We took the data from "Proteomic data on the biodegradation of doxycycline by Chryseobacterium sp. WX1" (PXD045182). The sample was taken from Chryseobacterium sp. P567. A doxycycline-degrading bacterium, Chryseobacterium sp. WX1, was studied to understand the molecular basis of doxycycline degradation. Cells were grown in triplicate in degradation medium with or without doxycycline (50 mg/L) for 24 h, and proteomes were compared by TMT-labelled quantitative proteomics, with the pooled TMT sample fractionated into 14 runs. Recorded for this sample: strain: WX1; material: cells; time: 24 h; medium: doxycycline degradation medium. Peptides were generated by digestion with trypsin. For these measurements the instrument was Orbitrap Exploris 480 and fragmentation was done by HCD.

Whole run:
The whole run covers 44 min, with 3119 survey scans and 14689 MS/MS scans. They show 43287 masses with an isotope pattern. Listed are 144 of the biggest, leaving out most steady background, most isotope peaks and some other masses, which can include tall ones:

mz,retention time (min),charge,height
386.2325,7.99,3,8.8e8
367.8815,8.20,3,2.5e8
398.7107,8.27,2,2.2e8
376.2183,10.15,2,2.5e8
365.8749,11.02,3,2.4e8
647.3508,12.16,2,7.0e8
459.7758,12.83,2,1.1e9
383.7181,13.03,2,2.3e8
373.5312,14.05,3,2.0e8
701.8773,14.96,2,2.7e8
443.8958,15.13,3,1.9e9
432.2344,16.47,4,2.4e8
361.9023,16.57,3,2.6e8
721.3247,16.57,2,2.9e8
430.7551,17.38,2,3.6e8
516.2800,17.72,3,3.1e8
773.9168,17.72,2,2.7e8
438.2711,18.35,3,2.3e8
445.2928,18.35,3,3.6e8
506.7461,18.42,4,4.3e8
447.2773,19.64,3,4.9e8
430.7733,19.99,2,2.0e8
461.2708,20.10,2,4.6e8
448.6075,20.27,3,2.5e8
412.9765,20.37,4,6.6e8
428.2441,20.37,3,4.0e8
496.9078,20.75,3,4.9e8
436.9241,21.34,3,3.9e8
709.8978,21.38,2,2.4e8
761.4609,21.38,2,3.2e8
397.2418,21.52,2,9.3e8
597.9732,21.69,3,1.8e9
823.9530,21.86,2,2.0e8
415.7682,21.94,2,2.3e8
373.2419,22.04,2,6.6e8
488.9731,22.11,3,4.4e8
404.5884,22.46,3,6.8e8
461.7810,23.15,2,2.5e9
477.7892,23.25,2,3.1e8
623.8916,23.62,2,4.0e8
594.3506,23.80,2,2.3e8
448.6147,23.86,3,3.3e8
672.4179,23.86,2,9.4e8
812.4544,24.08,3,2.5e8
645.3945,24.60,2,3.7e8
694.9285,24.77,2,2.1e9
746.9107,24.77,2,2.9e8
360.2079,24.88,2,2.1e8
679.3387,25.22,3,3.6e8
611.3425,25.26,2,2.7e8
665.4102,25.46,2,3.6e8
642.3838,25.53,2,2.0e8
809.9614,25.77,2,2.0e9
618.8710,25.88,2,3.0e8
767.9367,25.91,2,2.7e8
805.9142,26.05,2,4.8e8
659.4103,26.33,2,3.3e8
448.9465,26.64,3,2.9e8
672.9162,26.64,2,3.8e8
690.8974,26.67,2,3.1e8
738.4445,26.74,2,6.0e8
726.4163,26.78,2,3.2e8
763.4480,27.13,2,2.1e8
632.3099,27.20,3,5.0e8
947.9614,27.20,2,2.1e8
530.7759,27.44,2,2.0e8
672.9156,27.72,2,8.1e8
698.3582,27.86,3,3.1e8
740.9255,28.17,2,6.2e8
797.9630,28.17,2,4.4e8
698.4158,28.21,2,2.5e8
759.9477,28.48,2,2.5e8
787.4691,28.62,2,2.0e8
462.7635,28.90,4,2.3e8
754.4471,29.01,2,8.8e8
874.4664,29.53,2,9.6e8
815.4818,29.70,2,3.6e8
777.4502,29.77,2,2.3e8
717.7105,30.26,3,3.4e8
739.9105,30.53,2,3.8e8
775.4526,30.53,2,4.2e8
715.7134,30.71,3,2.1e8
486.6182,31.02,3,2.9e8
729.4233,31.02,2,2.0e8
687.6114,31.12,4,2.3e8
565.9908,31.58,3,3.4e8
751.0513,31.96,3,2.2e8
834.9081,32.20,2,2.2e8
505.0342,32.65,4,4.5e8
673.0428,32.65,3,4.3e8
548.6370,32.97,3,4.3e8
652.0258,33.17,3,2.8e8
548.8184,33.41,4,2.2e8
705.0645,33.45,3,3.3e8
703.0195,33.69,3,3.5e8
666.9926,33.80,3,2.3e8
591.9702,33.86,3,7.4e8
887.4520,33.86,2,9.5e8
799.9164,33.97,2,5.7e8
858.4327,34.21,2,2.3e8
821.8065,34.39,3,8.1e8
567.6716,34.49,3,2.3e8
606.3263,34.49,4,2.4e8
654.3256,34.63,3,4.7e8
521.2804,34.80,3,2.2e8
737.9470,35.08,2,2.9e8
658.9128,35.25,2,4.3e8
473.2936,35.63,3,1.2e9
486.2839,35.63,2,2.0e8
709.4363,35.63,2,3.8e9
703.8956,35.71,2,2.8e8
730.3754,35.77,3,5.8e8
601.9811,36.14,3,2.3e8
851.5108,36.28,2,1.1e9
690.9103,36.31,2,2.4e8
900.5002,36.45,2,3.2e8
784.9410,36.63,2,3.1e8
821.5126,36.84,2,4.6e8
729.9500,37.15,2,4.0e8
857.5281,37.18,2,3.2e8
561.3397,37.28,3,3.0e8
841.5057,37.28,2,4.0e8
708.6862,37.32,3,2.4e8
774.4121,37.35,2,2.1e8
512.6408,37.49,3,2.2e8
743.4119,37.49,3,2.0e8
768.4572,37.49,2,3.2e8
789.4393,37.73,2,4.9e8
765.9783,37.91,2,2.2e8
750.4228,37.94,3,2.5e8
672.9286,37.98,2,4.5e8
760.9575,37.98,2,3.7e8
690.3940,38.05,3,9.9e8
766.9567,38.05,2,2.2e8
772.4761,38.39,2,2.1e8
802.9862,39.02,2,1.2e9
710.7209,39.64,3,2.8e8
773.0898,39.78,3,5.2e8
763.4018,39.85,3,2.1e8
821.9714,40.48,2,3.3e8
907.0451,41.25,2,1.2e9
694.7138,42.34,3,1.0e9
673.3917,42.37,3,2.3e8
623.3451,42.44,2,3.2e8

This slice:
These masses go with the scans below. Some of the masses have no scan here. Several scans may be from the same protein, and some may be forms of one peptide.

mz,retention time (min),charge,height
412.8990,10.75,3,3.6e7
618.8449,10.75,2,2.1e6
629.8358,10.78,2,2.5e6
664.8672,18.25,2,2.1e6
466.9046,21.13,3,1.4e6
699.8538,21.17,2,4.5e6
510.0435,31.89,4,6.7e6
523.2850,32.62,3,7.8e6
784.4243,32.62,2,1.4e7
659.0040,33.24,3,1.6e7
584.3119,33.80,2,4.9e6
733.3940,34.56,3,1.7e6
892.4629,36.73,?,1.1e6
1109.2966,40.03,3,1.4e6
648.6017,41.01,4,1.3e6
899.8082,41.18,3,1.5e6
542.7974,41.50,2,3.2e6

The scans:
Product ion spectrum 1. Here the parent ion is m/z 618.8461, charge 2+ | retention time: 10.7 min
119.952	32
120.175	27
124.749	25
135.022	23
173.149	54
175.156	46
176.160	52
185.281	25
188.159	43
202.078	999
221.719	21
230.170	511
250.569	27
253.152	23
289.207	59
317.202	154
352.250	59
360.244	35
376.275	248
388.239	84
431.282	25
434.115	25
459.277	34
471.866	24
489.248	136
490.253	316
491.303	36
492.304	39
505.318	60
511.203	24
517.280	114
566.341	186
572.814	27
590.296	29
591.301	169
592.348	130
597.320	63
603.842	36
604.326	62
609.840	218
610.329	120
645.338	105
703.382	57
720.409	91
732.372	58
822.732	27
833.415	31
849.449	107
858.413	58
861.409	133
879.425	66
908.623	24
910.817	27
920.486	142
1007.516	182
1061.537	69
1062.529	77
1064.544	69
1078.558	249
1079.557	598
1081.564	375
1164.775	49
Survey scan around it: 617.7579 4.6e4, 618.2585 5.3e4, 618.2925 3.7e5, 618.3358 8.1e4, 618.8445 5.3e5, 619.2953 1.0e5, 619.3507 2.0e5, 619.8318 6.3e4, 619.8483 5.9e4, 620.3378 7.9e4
Proposed sequence: [+229.1629]-SAEQSEK[+229.1629]
Match probability: 0.99
Alternative assignments: -
From: Gliding motility protein GldL (gldL, A0A1Z3W8F2, Chryseobacterium indologenes)
Identified fragments: tag ion 230.170 | y1 376.275 | prec-H2O++ 609.840 | b1 317.202 | y6 920.486 | b6 861.409 | y3 592.348 | prec-NH3++ 610.329 | b3 517.280 | y5 849.449 | b4 645.338 | y4 720.409 | b2 388.239 | y2 505.318 | a1 289.207 | b5 732.372 | y4-NH3 703.382 | a2 360.244 | a6 833.415

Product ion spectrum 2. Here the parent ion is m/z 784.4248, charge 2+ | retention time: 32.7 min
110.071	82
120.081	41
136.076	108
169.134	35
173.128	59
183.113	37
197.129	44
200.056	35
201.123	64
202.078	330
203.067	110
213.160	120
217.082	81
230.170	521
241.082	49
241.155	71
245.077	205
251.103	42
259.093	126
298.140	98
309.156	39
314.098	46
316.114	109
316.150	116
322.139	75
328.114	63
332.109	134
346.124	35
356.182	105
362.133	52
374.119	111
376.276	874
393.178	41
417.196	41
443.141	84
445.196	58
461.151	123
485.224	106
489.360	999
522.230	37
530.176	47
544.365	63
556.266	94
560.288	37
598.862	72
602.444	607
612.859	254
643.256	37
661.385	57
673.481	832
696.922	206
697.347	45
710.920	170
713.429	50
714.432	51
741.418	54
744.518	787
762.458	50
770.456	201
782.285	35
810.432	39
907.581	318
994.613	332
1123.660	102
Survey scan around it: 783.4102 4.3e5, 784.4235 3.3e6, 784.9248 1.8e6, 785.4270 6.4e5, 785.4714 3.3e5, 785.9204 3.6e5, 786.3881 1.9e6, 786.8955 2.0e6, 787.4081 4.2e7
Proposed sequence: LSDEESYAAILK[+229.1629]
Match probability: 0.99
Alternative assignments: -
From: Branched-chain-amino-acid aminotransferase (EU348_21215, A0A411DT64, Chryseobacterium indologenes)
Identified fragments: y2 489.360 | y1 376.276 | y4 673.481 | y5 744.518 | y3 602.444 | tag ion 230.170 | y7 994.613 | y6 907.581 | int DE 245.077 | int SDE 332.109 | int EE 259.093 | int SDEE 461.151 | b3 316.150 | int DEE 374.119 | int SD 203.067 | imm(Y) 136.076 | y8 1123.660 | b3-H2O 298.140 | int ES 217.082 | int SYA 322.139 | b2 201.123 | int EES-H2O 328.114 | a2 173.128 | b4 445.196 | int EE-H2O 241.082 | int SDE-H2O 314.098 | int SY 251.103 | int SYAA 393.178 | a4 417.196 | b6-H2O 643.256 | b2-H2O 183.113 | int EES 346.124

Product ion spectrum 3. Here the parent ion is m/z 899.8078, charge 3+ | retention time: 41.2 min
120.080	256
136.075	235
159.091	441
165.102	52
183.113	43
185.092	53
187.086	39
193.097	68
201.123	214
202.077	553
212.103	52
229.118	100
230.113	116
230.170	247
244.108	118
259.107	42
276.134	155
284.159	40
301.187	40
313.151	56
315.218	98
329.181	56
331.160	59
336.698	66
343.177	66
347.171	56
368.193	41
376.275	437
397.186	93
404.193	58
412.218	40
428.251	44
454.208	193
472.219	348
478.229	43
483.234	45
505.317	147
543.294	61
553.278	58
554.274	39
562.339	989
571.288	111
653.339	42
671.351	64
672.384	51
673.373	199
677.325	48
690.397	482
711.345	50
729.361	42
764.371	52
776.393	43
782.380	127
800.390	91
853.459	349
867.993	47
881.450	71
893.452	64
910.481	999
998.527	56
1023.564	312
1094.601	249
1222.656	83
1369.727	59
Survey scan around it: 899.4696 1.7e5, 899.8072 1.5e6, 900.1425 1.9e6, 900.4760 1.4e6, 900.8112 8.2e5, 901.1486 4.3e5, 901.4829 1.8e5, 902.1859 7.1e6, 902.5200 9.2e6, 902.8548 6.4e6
Proposed sequence: EVWGVGTAVVTTQFQALGYQGEK[+229.1629]
Match probability: 0.99
Alternative assignments: -
From: Branched-chain-amino-acid aminotransferase (EU348_21215, A0A411DT64, Chryseobacterium indologenes)
Identified fragments: y6 910.481 | y3 562.339 | y4 690.397 | imm(W) 159.091 | y1 376.275 | y5 853.459 | b4 472.219 | y7 1023.564 | imm(F) 120.080 | y8 1094.601 | tag ion 230.170 | imm(Y) 136.075 | a2 201.123 | y4-NH3 673.373 | b4-H2O 454.208 | int QF 276.134 | y2 505.317 | b8-H2O 782.380 | int WG 244.108 | int TQ 230.113 | b5 571.288 | b2 229.118 | b3-H2O 397.186 | b8 800.390 | y9 1222.656 | b9-H2O 881.450 | int VWG 343.177 | y4-H2O++ 336.698 | y6-NH3 893.452 | a5 543.294 | y10 1369.727 | int TTQ 331.160 | b5-H2O 553.278 | int QFQ 404.193 | int TTQ-H2O 313.151 | b10 998.527 | int VGTA 329.181 | int FQA 347.171 | int TQ-H2O 212.103 | y4-H2O 672.384 | b7-H2O 711.345 | int TTQF 478.229 | b7 729.361

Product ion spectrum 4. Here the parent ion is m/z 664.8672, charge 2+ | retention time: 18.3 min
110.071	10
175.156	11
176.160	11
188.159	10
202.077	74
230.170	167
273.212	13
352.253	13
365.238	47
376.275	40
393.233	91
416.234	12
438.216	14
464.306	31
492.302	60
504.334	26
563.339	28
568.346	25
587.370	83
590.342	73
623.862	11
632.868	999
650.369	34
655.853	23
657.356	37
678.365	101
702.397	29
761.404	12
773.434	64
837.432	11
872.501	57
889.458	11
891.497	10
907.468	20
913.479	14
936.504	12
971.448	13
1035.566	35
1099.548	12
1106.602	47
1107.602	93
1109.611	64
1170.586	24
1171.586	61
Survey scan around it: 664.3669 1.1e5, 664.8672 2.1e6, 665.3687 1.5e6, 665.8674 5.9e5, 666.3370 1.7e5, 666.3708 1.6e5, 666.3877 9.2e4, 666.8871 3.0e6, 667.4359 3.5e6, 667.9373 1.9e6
Proposed sequence: [+229.1629]-YVADM[+15.9949]QK[+229.1629]
Match probability: 0.99
Alternative assignments: -
From: Gliding motility protein GldL (gldL, A0A1Z3W8F2, Chryseobacterium indologenes)
Identified fragments: prec-CH4SO++ 632.868 | tag ion 230.170 | b4 678.365 | b1 393.233 | y3-CH4SO 587.370 | y5-CH4SO 773.434 | b2 492.302 | y6-CH4SO 872.501 | a1 365.238 | y1 376.275 | a4 650.369 | a2 464.306 | y4-CH4SO 702.397 | b3 563.339 | y2 504.334 | b5-CH4SO 761.404 | y6 936.504 | y5 837.432 | b6-CH4SO 889.458

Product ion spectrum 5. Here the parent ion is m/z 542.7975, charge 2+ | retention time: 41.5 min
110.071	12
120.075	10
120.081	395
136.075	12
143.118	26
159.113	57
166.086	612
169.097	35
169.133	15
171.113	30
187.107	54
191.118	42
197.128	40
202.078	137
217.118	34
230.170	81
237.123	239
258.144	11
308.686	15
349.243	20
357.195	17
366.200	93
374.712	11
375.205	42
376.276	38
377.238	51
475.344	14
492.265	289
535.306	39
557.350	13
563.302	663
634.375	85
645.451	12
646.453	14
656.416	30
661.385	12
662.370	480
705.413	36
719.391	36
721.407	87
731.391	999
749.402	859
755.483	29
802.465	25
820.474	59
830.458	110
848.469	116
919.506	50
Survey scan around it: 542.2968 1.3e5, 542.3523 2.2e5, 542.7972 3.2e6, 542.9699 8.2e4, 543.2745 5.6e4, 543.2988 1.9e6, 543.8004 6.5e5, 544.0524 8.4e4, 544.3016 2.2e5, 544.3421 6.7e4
Proposed sequence: [+229.1629]-FDAVSVAF
Match probability: 0.99
Alternative assignments: -
From: Demethylmenaquinone methyltransferase (menG, A0A0N0IXK3, Chryseobacterium indologenes)
Identified fragments: b5-H2O 731.391 | b5 749.402 | b3 563.302 | y1 166.086 | b4 662.370 | imm(F) 120.081 | b2 492.265 | y2 237.123 | b6 848.469 | b6-H2O 830.458 | a5 721.407 | a4 634.375 | tag ion 230.170 | a6 820.474 | int VS-CO 159.113 | int VS 187.107 | b1 377.238 | b7 919.506 | a3 535.306 | int VS-H2O 169.097 | int AV 171.113 | int AV-CO 143.118 | a1 349.243 | int AVS 258.144

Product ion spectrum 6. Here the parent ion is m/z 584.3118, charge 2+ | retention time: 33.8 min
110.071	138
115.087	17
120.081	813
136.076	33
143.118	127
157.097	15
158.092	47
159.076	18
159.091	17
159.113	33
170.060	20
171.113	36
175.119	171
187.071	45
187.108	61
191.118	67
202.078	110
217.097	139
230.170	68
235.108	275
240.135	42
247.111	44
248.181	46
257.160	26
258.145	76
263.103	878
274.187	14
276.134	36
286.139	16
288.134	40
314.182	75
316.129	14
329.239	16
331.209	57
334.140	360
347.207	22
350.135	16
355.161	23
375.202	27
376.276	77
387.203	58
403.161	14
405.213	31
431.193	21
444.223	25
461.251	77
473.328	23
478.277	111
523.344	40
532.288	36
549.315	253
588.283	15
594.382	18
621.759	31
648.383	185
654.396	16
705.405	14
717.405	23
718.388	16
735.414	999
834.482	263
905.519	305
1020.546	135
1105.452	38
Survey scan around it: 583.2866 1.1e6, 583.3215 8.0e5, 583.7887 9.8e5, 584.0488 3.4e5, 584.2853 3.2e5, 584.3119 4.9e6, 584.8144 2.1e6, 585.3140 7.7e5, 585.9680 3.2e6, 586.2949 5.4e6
Proposed sequence: FDAVSVAFGVR
Match probability: 0.99
Alternative assignments: -
From: Demethylmenaquinone methyltransferase (menG, A0A0N0IXK3, Chryseobacterium indologenes)
Identified fragments: y7 735.414 | b2 263.103 | imm(F) 120.081 | b3 334.140 | y9 905.519 | a2 235.108 | y8 834.482 | y5 549.315 | y6 648.383 | y1 175.119 | y10 1020.546 | int AV-CO 143.118 | y4 478.277 | y4-NH3 461.251 | int AVS 258.145 | y3-NH3 314.182 | int VS 187.108 | y3 331.209 | y1-NH3 158.092 | int DA 187.071 | int AVS-H2O 240.135 | int AFG 276.134 | int AV 171.113 | y5-NH3 532.288 | int VS-CO 159.113 | int SVAF 405.213 | int VAFG 375.202 | y2-NH3 257.160 | y7-H2O 717.405 | int DA-CO 159.076 | y7-NH3 718.388 | int DAV 286.139 | int GV 157.097 | b3-H2O 316.129 | y2 274.187

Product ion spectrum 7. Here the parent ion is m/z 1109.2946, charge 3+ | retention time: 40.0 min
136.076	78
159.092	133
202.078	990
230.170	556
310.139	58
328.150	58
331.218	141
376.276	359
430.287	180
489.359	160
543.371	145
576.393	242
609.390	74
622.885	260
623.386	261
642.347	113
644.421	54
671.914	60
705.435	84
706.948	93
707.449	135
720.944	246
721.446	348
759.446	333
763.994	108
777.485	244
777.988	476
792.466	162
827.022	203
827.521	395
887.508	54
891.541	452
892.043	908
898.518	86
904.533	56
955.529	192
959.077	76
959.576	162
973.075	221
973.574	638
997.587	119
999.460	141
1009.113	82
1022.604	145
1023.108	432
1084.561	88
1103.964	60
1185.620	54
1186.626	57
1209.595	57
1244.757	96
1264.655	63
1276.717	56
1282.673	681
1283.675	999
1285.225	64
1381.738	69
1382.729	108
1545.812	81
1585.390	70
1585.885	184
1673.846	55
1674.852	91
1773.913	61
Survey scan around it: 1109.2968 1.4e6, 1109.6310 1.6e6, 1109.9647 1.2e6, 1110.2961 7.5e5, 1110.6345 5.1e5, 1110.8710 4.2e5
Proposed sequence: [+229.1629]-TVITDQK[+229.1629]PVLVEYVPTEYSESLK[+229.1629]
Match probability: 0.99
Alternative assignments: -
From: Transcriptional regulator (EU348_01055, A0A411DHK8, Chryseobacterium indologenes)
Identified fragments: y9 M+1 1283.675 | b12++ M+1 892.043 | y9 1282.673 | tag ion 230.170 | b12++ 891.541 | b11++ M+1 827.521 | y1 376.276 | b9++ M+1 721.446 | b5 759.446 | b7++ M+1 623.386 | b7++ 622.885 | b9++ 720.944 | b10++ 777.485 | y3 576.393 | b13++ 973.075 | b11++ 827.022 | y6 955.529 | b2 430.287 | y5 792.466 | y2 489.359 | b3 543.371 | b14++ 1022.604 | b1 331.218 | b7 1244.757 | y12 M+1 1674.852 | y4 705.435 | imm(Y) 136.076 | y10 1381.738 | y9-H2O 1264.655 | int PTE-H2O 310.139 | int PTE 328.150 | y8 M+1 1186.626 | y12 1673.846 | y8 1185.620 | b4 644.421 | b6 887.508

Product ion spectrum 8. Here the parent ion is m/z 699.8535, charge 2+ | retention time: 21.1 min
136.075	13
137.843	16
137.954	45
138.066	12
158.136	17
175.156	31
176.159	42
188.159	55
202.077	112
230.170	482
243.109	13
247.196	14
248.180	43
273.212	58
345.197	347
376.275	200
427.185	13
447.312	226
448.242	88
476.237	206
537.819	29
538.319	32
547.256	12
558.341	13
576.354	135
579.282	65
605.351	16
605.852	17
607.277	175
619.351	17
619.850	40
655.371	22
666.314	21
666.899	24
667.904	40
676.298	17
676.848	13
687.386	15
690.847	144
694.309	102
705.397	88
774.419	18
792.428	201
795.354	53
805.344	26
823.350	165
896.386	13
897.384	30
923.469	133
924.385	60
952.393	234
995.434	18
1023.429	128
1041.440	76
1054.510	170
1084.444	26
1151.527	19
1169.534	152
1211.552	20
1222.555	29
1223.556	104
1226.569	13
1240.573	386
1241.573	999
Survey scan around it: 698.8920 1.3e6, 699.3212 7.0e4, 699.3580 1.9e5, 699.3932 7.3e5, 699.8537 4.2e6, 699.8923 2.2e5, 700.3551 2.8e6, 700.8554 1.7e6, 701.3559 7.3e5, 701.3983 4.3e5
Proposed sequence: [+229.1629]-DMMSEEAK[+229.1629]
Match probability: 0.99
Alternative assignments: -
From: SUF system Fe-S cluster assembly protein (EG352_15400, A0A1Z3W6F9, Chryseobacterium indologenes)
Identified fragments: tag ion 230.170 | b1 345.197 | b6 952.393 | y2 447.312 | b2 476.237 | y5 792.428 | y1 376.275 | b3 607.277 | y7 1054.510 | b5 823.350 | prec-H2O++ 690.847 | y3 576.354 | y6 923.469 | b7 1023.429 | b4 694.309 | y4 705.397 | a2 448.242 | a3 579.282 | a5 795.354 | b5-H2O 805.344 | a4 666.314 | a7 995.434 | y5-H2O 774.419 | b4-H2O 676.298 | y4-H2O 687.386 | y3-H2O 558.341

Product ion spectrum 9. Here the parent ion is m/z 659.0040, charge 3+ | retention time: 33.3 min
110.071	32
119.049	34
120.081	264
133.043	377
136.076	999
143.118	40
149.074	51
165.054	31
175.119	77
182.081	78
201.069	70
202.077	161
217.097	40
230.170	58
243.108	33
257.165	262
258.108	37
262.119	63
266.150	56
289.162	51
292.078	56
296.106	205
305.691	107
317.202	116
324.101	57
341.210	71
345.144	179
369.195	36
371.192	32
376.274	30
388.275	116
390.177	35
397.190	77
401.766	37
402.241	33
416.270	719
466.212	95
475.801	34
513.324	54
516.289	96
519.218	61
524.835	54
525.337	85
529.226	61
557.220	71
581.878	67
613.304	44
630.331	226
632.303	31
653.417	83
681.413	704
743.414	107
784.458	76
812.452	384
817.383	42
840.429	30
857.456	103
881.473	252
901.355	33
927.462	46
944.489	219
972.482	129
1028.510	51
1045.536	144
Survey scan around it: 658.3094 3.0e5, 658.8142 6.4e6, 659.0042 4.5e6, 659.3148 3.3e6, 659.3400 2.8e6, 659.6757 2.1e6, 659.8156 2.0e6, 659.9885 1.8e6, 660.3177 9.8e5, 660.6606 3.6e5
Proposed sequence: FNQELQGLTSNLNNLNR
Match probability: 0.99
Alternative assignments: -
From: Gliding motility protein GldL (gldL, A0A1Z3W8F2, Chryseobacterium indologenes)
Identified fragments: imm(F) 120.081 | y5 630.331 | y8 944.489 | y9 1045.536 | y6 743.414 | y7 857.456 | y4 516.289 | y1 175.119 | b2 262.119 | b4 519.218 | y9-NH3 1028.510 | y2 289.162 | y8-NH3 927.462 | y5-NH3 613.304 | b7 817.383 | b3 390.177 | y3 402.241 | int QEL 371.192 | b5 632.303 | y7-NH3 840.429

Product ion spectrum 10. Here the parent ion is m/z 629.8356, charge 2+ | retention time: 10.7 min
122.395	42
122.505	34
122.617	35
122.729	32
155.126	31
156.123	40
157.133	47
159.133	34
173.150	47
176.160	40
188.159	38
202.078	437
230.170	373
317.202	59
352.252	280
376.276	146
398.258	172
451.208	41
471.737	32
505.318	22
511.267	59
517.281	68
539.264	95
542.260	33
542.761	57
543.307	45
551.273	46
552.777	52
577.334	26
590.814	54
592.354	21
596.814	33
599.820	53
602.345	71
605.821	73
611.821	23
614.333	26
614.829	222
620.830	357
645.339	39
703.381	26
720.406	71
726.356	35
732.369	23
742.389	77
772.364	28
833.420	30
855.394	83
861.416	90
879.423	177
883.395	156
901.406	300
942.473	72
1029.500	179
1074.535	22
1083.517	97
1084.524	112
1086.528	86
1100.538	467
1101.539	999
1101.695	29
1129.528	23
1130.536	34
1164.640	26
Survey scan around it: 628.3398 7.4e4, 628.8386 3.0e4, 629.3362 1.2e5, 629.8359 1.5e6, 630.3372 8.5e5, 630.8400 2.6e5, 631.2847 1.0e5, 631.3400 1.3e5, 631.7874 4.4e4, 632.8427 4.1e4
Against scan 1, the neutral mass is about 21.98 Da heavier. The peaks in common include scan 1's b1, b3, b4, b5 and y1. Moved by the same mass: that scan's b6 to 883.395, y3 to 614.333, y4 to 742.389, y6 to 942.473.
Proposed sequence: [+229.1629]-SAEQSEK[+229.1629] and a sodium ion in place of a proton (+21.982 Da), position not fixed by the fragments
Match probability: 0.55
Alternative assignments: anything else (0.45)
From: Gliding motility protein GldL (gldL, A0A1Z3W8F2, Chryseobacterium indologenes), if the peptide is right
Identified fragments: tag ion 230.170 | prec-H2O++ 620.830 | b6 883.395 | y1 376.276 | y4 742.389 | y6 942.473 | b3 517.281 | b1 317.202 | b4 645.339 | y6++ 471.737 | y3 614.333 | b5 732.369

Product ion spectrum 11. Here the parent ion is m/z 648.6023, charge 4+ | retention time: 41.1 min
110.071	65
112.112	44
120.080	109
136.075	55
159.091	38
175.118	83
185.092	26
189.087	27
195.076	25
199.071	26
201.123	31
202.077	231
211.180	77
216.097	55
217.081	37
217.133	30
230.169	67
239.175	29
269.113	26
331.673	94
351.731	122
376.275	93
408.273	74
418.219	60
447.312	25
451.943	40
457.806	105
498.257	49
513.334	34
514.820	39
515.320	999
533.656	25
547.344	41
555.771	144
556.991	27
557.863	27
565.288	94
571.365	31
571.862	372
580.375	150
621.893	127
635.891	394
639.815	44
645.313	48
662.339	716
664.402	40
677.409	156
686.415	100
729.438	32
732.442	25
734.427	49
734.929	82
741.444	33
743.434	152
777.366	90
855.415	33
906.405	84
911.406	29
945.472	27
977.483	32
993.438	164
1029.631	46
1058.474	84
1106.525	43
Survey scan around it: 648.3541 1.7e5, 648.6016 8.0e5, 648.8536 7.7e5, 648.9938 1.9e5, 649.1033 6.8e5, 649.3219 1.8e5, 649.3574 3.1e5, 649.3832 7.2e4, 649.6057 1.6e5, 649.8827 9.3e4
Proposed sequence: [+229.1629]-K[+229.1629]DLVDLQTNLSEDPFGWR
Match probability: 0.99
Alternative assignments: -
From: Branched-chain-amino-acid aminotransferase (EU348_21215, A0A411DT64, Chryseobacterium indologenes)
Identified fragments: b5++ 515.320 | y5 662.339 | b7++ 635.891 | b6++ 571.862 | y8 993.438 | b8-H2O++ 677.409 | b9++ 743.434 | b2++ 351.731 | imm(F) 120.080 | b4++ 457.806 | b8++ 686.415 | y5++ 331.673 | y4 565.288 | y6 777.366 | y7 906.405 | y1 175.118 | b9-NH3++ 734.929 | b3++ 408.273 | tag ion 230.169 | y3 418.219 | int TN 216.097 | b9-H2O++ 734.427 | y5-NH3 645.313 | b5 1029.631 | y9 1106.525 | imm(W) 159.091 | int SE 217.081 | int LS 201.123 | int SE-CO 189.087 | y16++ 945.472 | int SE-H2O 199.071

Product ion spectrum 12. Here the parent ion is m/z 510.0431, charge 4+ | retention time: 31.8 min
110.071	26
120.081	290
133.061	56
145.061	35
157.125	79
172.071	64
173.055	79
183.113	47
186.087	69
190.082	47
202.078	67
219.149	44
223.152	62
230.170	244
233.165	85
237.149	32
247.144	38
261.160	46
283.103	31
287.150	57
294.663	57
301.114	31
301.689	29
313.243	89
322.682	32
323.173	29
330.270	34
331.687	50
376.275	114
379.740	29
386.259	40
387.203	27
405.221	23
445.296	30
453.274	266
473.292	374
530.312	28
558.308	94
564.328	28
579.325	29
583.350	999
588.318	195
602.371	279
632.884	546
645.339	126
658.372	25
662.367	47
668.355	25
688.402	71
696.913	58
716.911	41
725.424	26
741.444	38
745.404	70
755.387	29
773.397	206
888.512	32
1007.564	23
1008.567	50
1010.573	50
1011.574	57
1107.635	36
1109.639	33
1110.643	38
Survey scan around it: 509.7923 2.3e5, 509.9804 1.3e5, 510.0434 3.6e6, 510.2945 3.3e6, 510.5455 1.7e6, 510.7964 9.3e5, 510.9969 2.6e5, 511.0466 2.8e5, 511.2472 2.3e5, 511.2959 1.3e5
Proposed sequence: DK[+229.1629]DGQVFLFRPEK[+229.1629]
Match probability: 0.99
Alternative assignments: -
From: Branched-chain-amino-acid aminotransferase (EU348_21215, A0A411DT64, Chryseobacterium indologenes)
Identified fragments: y7++ 583.350 | y8++ 632.884 | b2 473.292 | imm(F) 120.081 | y3 602.371 | y5++ 453.274 | tag ion 230.170 | b5 773.397 | b3 588.318 | b4 645.339 | y1 376.275 | int FL-CO 233.165 | int DG 173.055 | y9-NH3++ 688.402 | a5 745.404 | int GQ 186.087 | y9++ 696.913 | b3++ 294.663 | int FL 261.160 | int VF-CO 219.149 | y10-NH3++ 716.911 | int VF 247.144 | y4-NH3 741.444 | int DG-CO 145.061 | b2++ 237.149 | y5-NH3 888.512 | int DGQ 301.114 | a2 445.296 | b4++ 323.173 | y4++ 379.740 | y3++ 301.689 | b5-H2O 755.387 | int K[+229.1629]DG 530.312 | int FLFR 564.328 | b5++ 387.203 | y10++ 725.424 | int K[+229.1629]DGQ 658.372

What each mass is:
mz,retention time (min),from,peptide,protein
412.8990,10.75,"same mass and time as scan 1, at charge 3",[+229.1629]-SAEQSEK[+229.1629],gldL
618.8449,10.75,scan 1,[+229.1629]-SAEQSEK[+229.1629],gldL
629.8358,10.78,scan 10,[+229.1629]-SAEQSEK[+229.1629] with a sodium ion in place of a proton (+21.982 Da) (unlocalised) (uncertain),"gldL, if the peptide is right"
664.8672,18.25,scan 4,[+229.1629]-YVADM[+15.9949]QK[+229.1629],gldL
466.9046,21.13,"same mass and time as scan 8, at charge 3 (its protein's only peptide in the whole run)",[+229.1629]-DMMSEEAK[+229.1629],SUF system Fe-S cluster assembly protein (A0A1Z3W6F9) (rests on one peptide)
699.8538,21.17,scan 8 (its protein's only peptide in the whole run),[+229.1629]-DMMSEEAK[+229.1629],SUF system Fe-S cluster assembly protein (A0A1Z3W6F9) (rests on one peptide)
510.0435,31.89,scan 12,DK[+229.1629]DGQVFLFRPEK[+229.1629],Branched-chain-amino-acid aminotransferase (A0A411DT64)
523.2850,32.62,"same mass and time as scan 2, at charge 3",LSDEESYAAILK[+229.1629],Branched-chain-amino-acid aminotransferase (A0A411DT64)
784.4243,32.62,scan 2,LSDEESYAAILK[+229.1629],Branched-chain-amino-acid aminotransferase (A0A411DT64)
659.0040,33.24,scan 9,FNQELQGLTSNLNNLNR,gldL
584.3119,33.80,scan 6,FDAVSVAFGVR,menG
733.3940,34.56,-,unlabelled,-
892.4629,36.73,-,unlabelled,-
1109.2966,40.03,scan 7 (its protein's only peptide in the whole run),[+229.1629]-TVITDQK[+229.1629]PVLVEYVPTEYSESLK[+229.1629],Transcriptional regulator (A0A411DHK8) (rests on one peptide)
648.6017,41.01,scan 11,[+229.1629]-K[+229.1629]DLVDLQTNLSEDPFGWR,Branched-chain-amino-acid aminotransferase (A0A411DT64)
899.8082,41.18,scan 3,EVWGVGTAVVTTQFQALGYQGEK[+229.1629],Branched-chain-amino-acid aminotransferase (A0A411DT64)
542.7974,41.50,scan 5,[+229.1629]-FDAVSVAF,menG

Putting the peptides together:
- Scans 1, 4 and 9: 3 peptides of Gliding motility protein GldL (gldL, A0A1Z3W8F2, Chryseobacterium indologenes). These scans cover residues 189-219 of its 230 residues. Scan 10 may belong here too.
- Scans 2, 3, 11 and 12: 4 peptides of Branched-chain-amino-acid aminotransferase (EU348_21215, A0A411DT64, Chryseobacterium indologenes). These scans cover residues 74-86, 289-311 and 317-346 of its 356 residues.
- Scans 5 and 6: 2 peptides of Demethylmenaquinone methyltransferase (menG, A0A0N0IXK3, Chryseobacterium indologenes). These scans cover residues 128-138 of its 243 residues.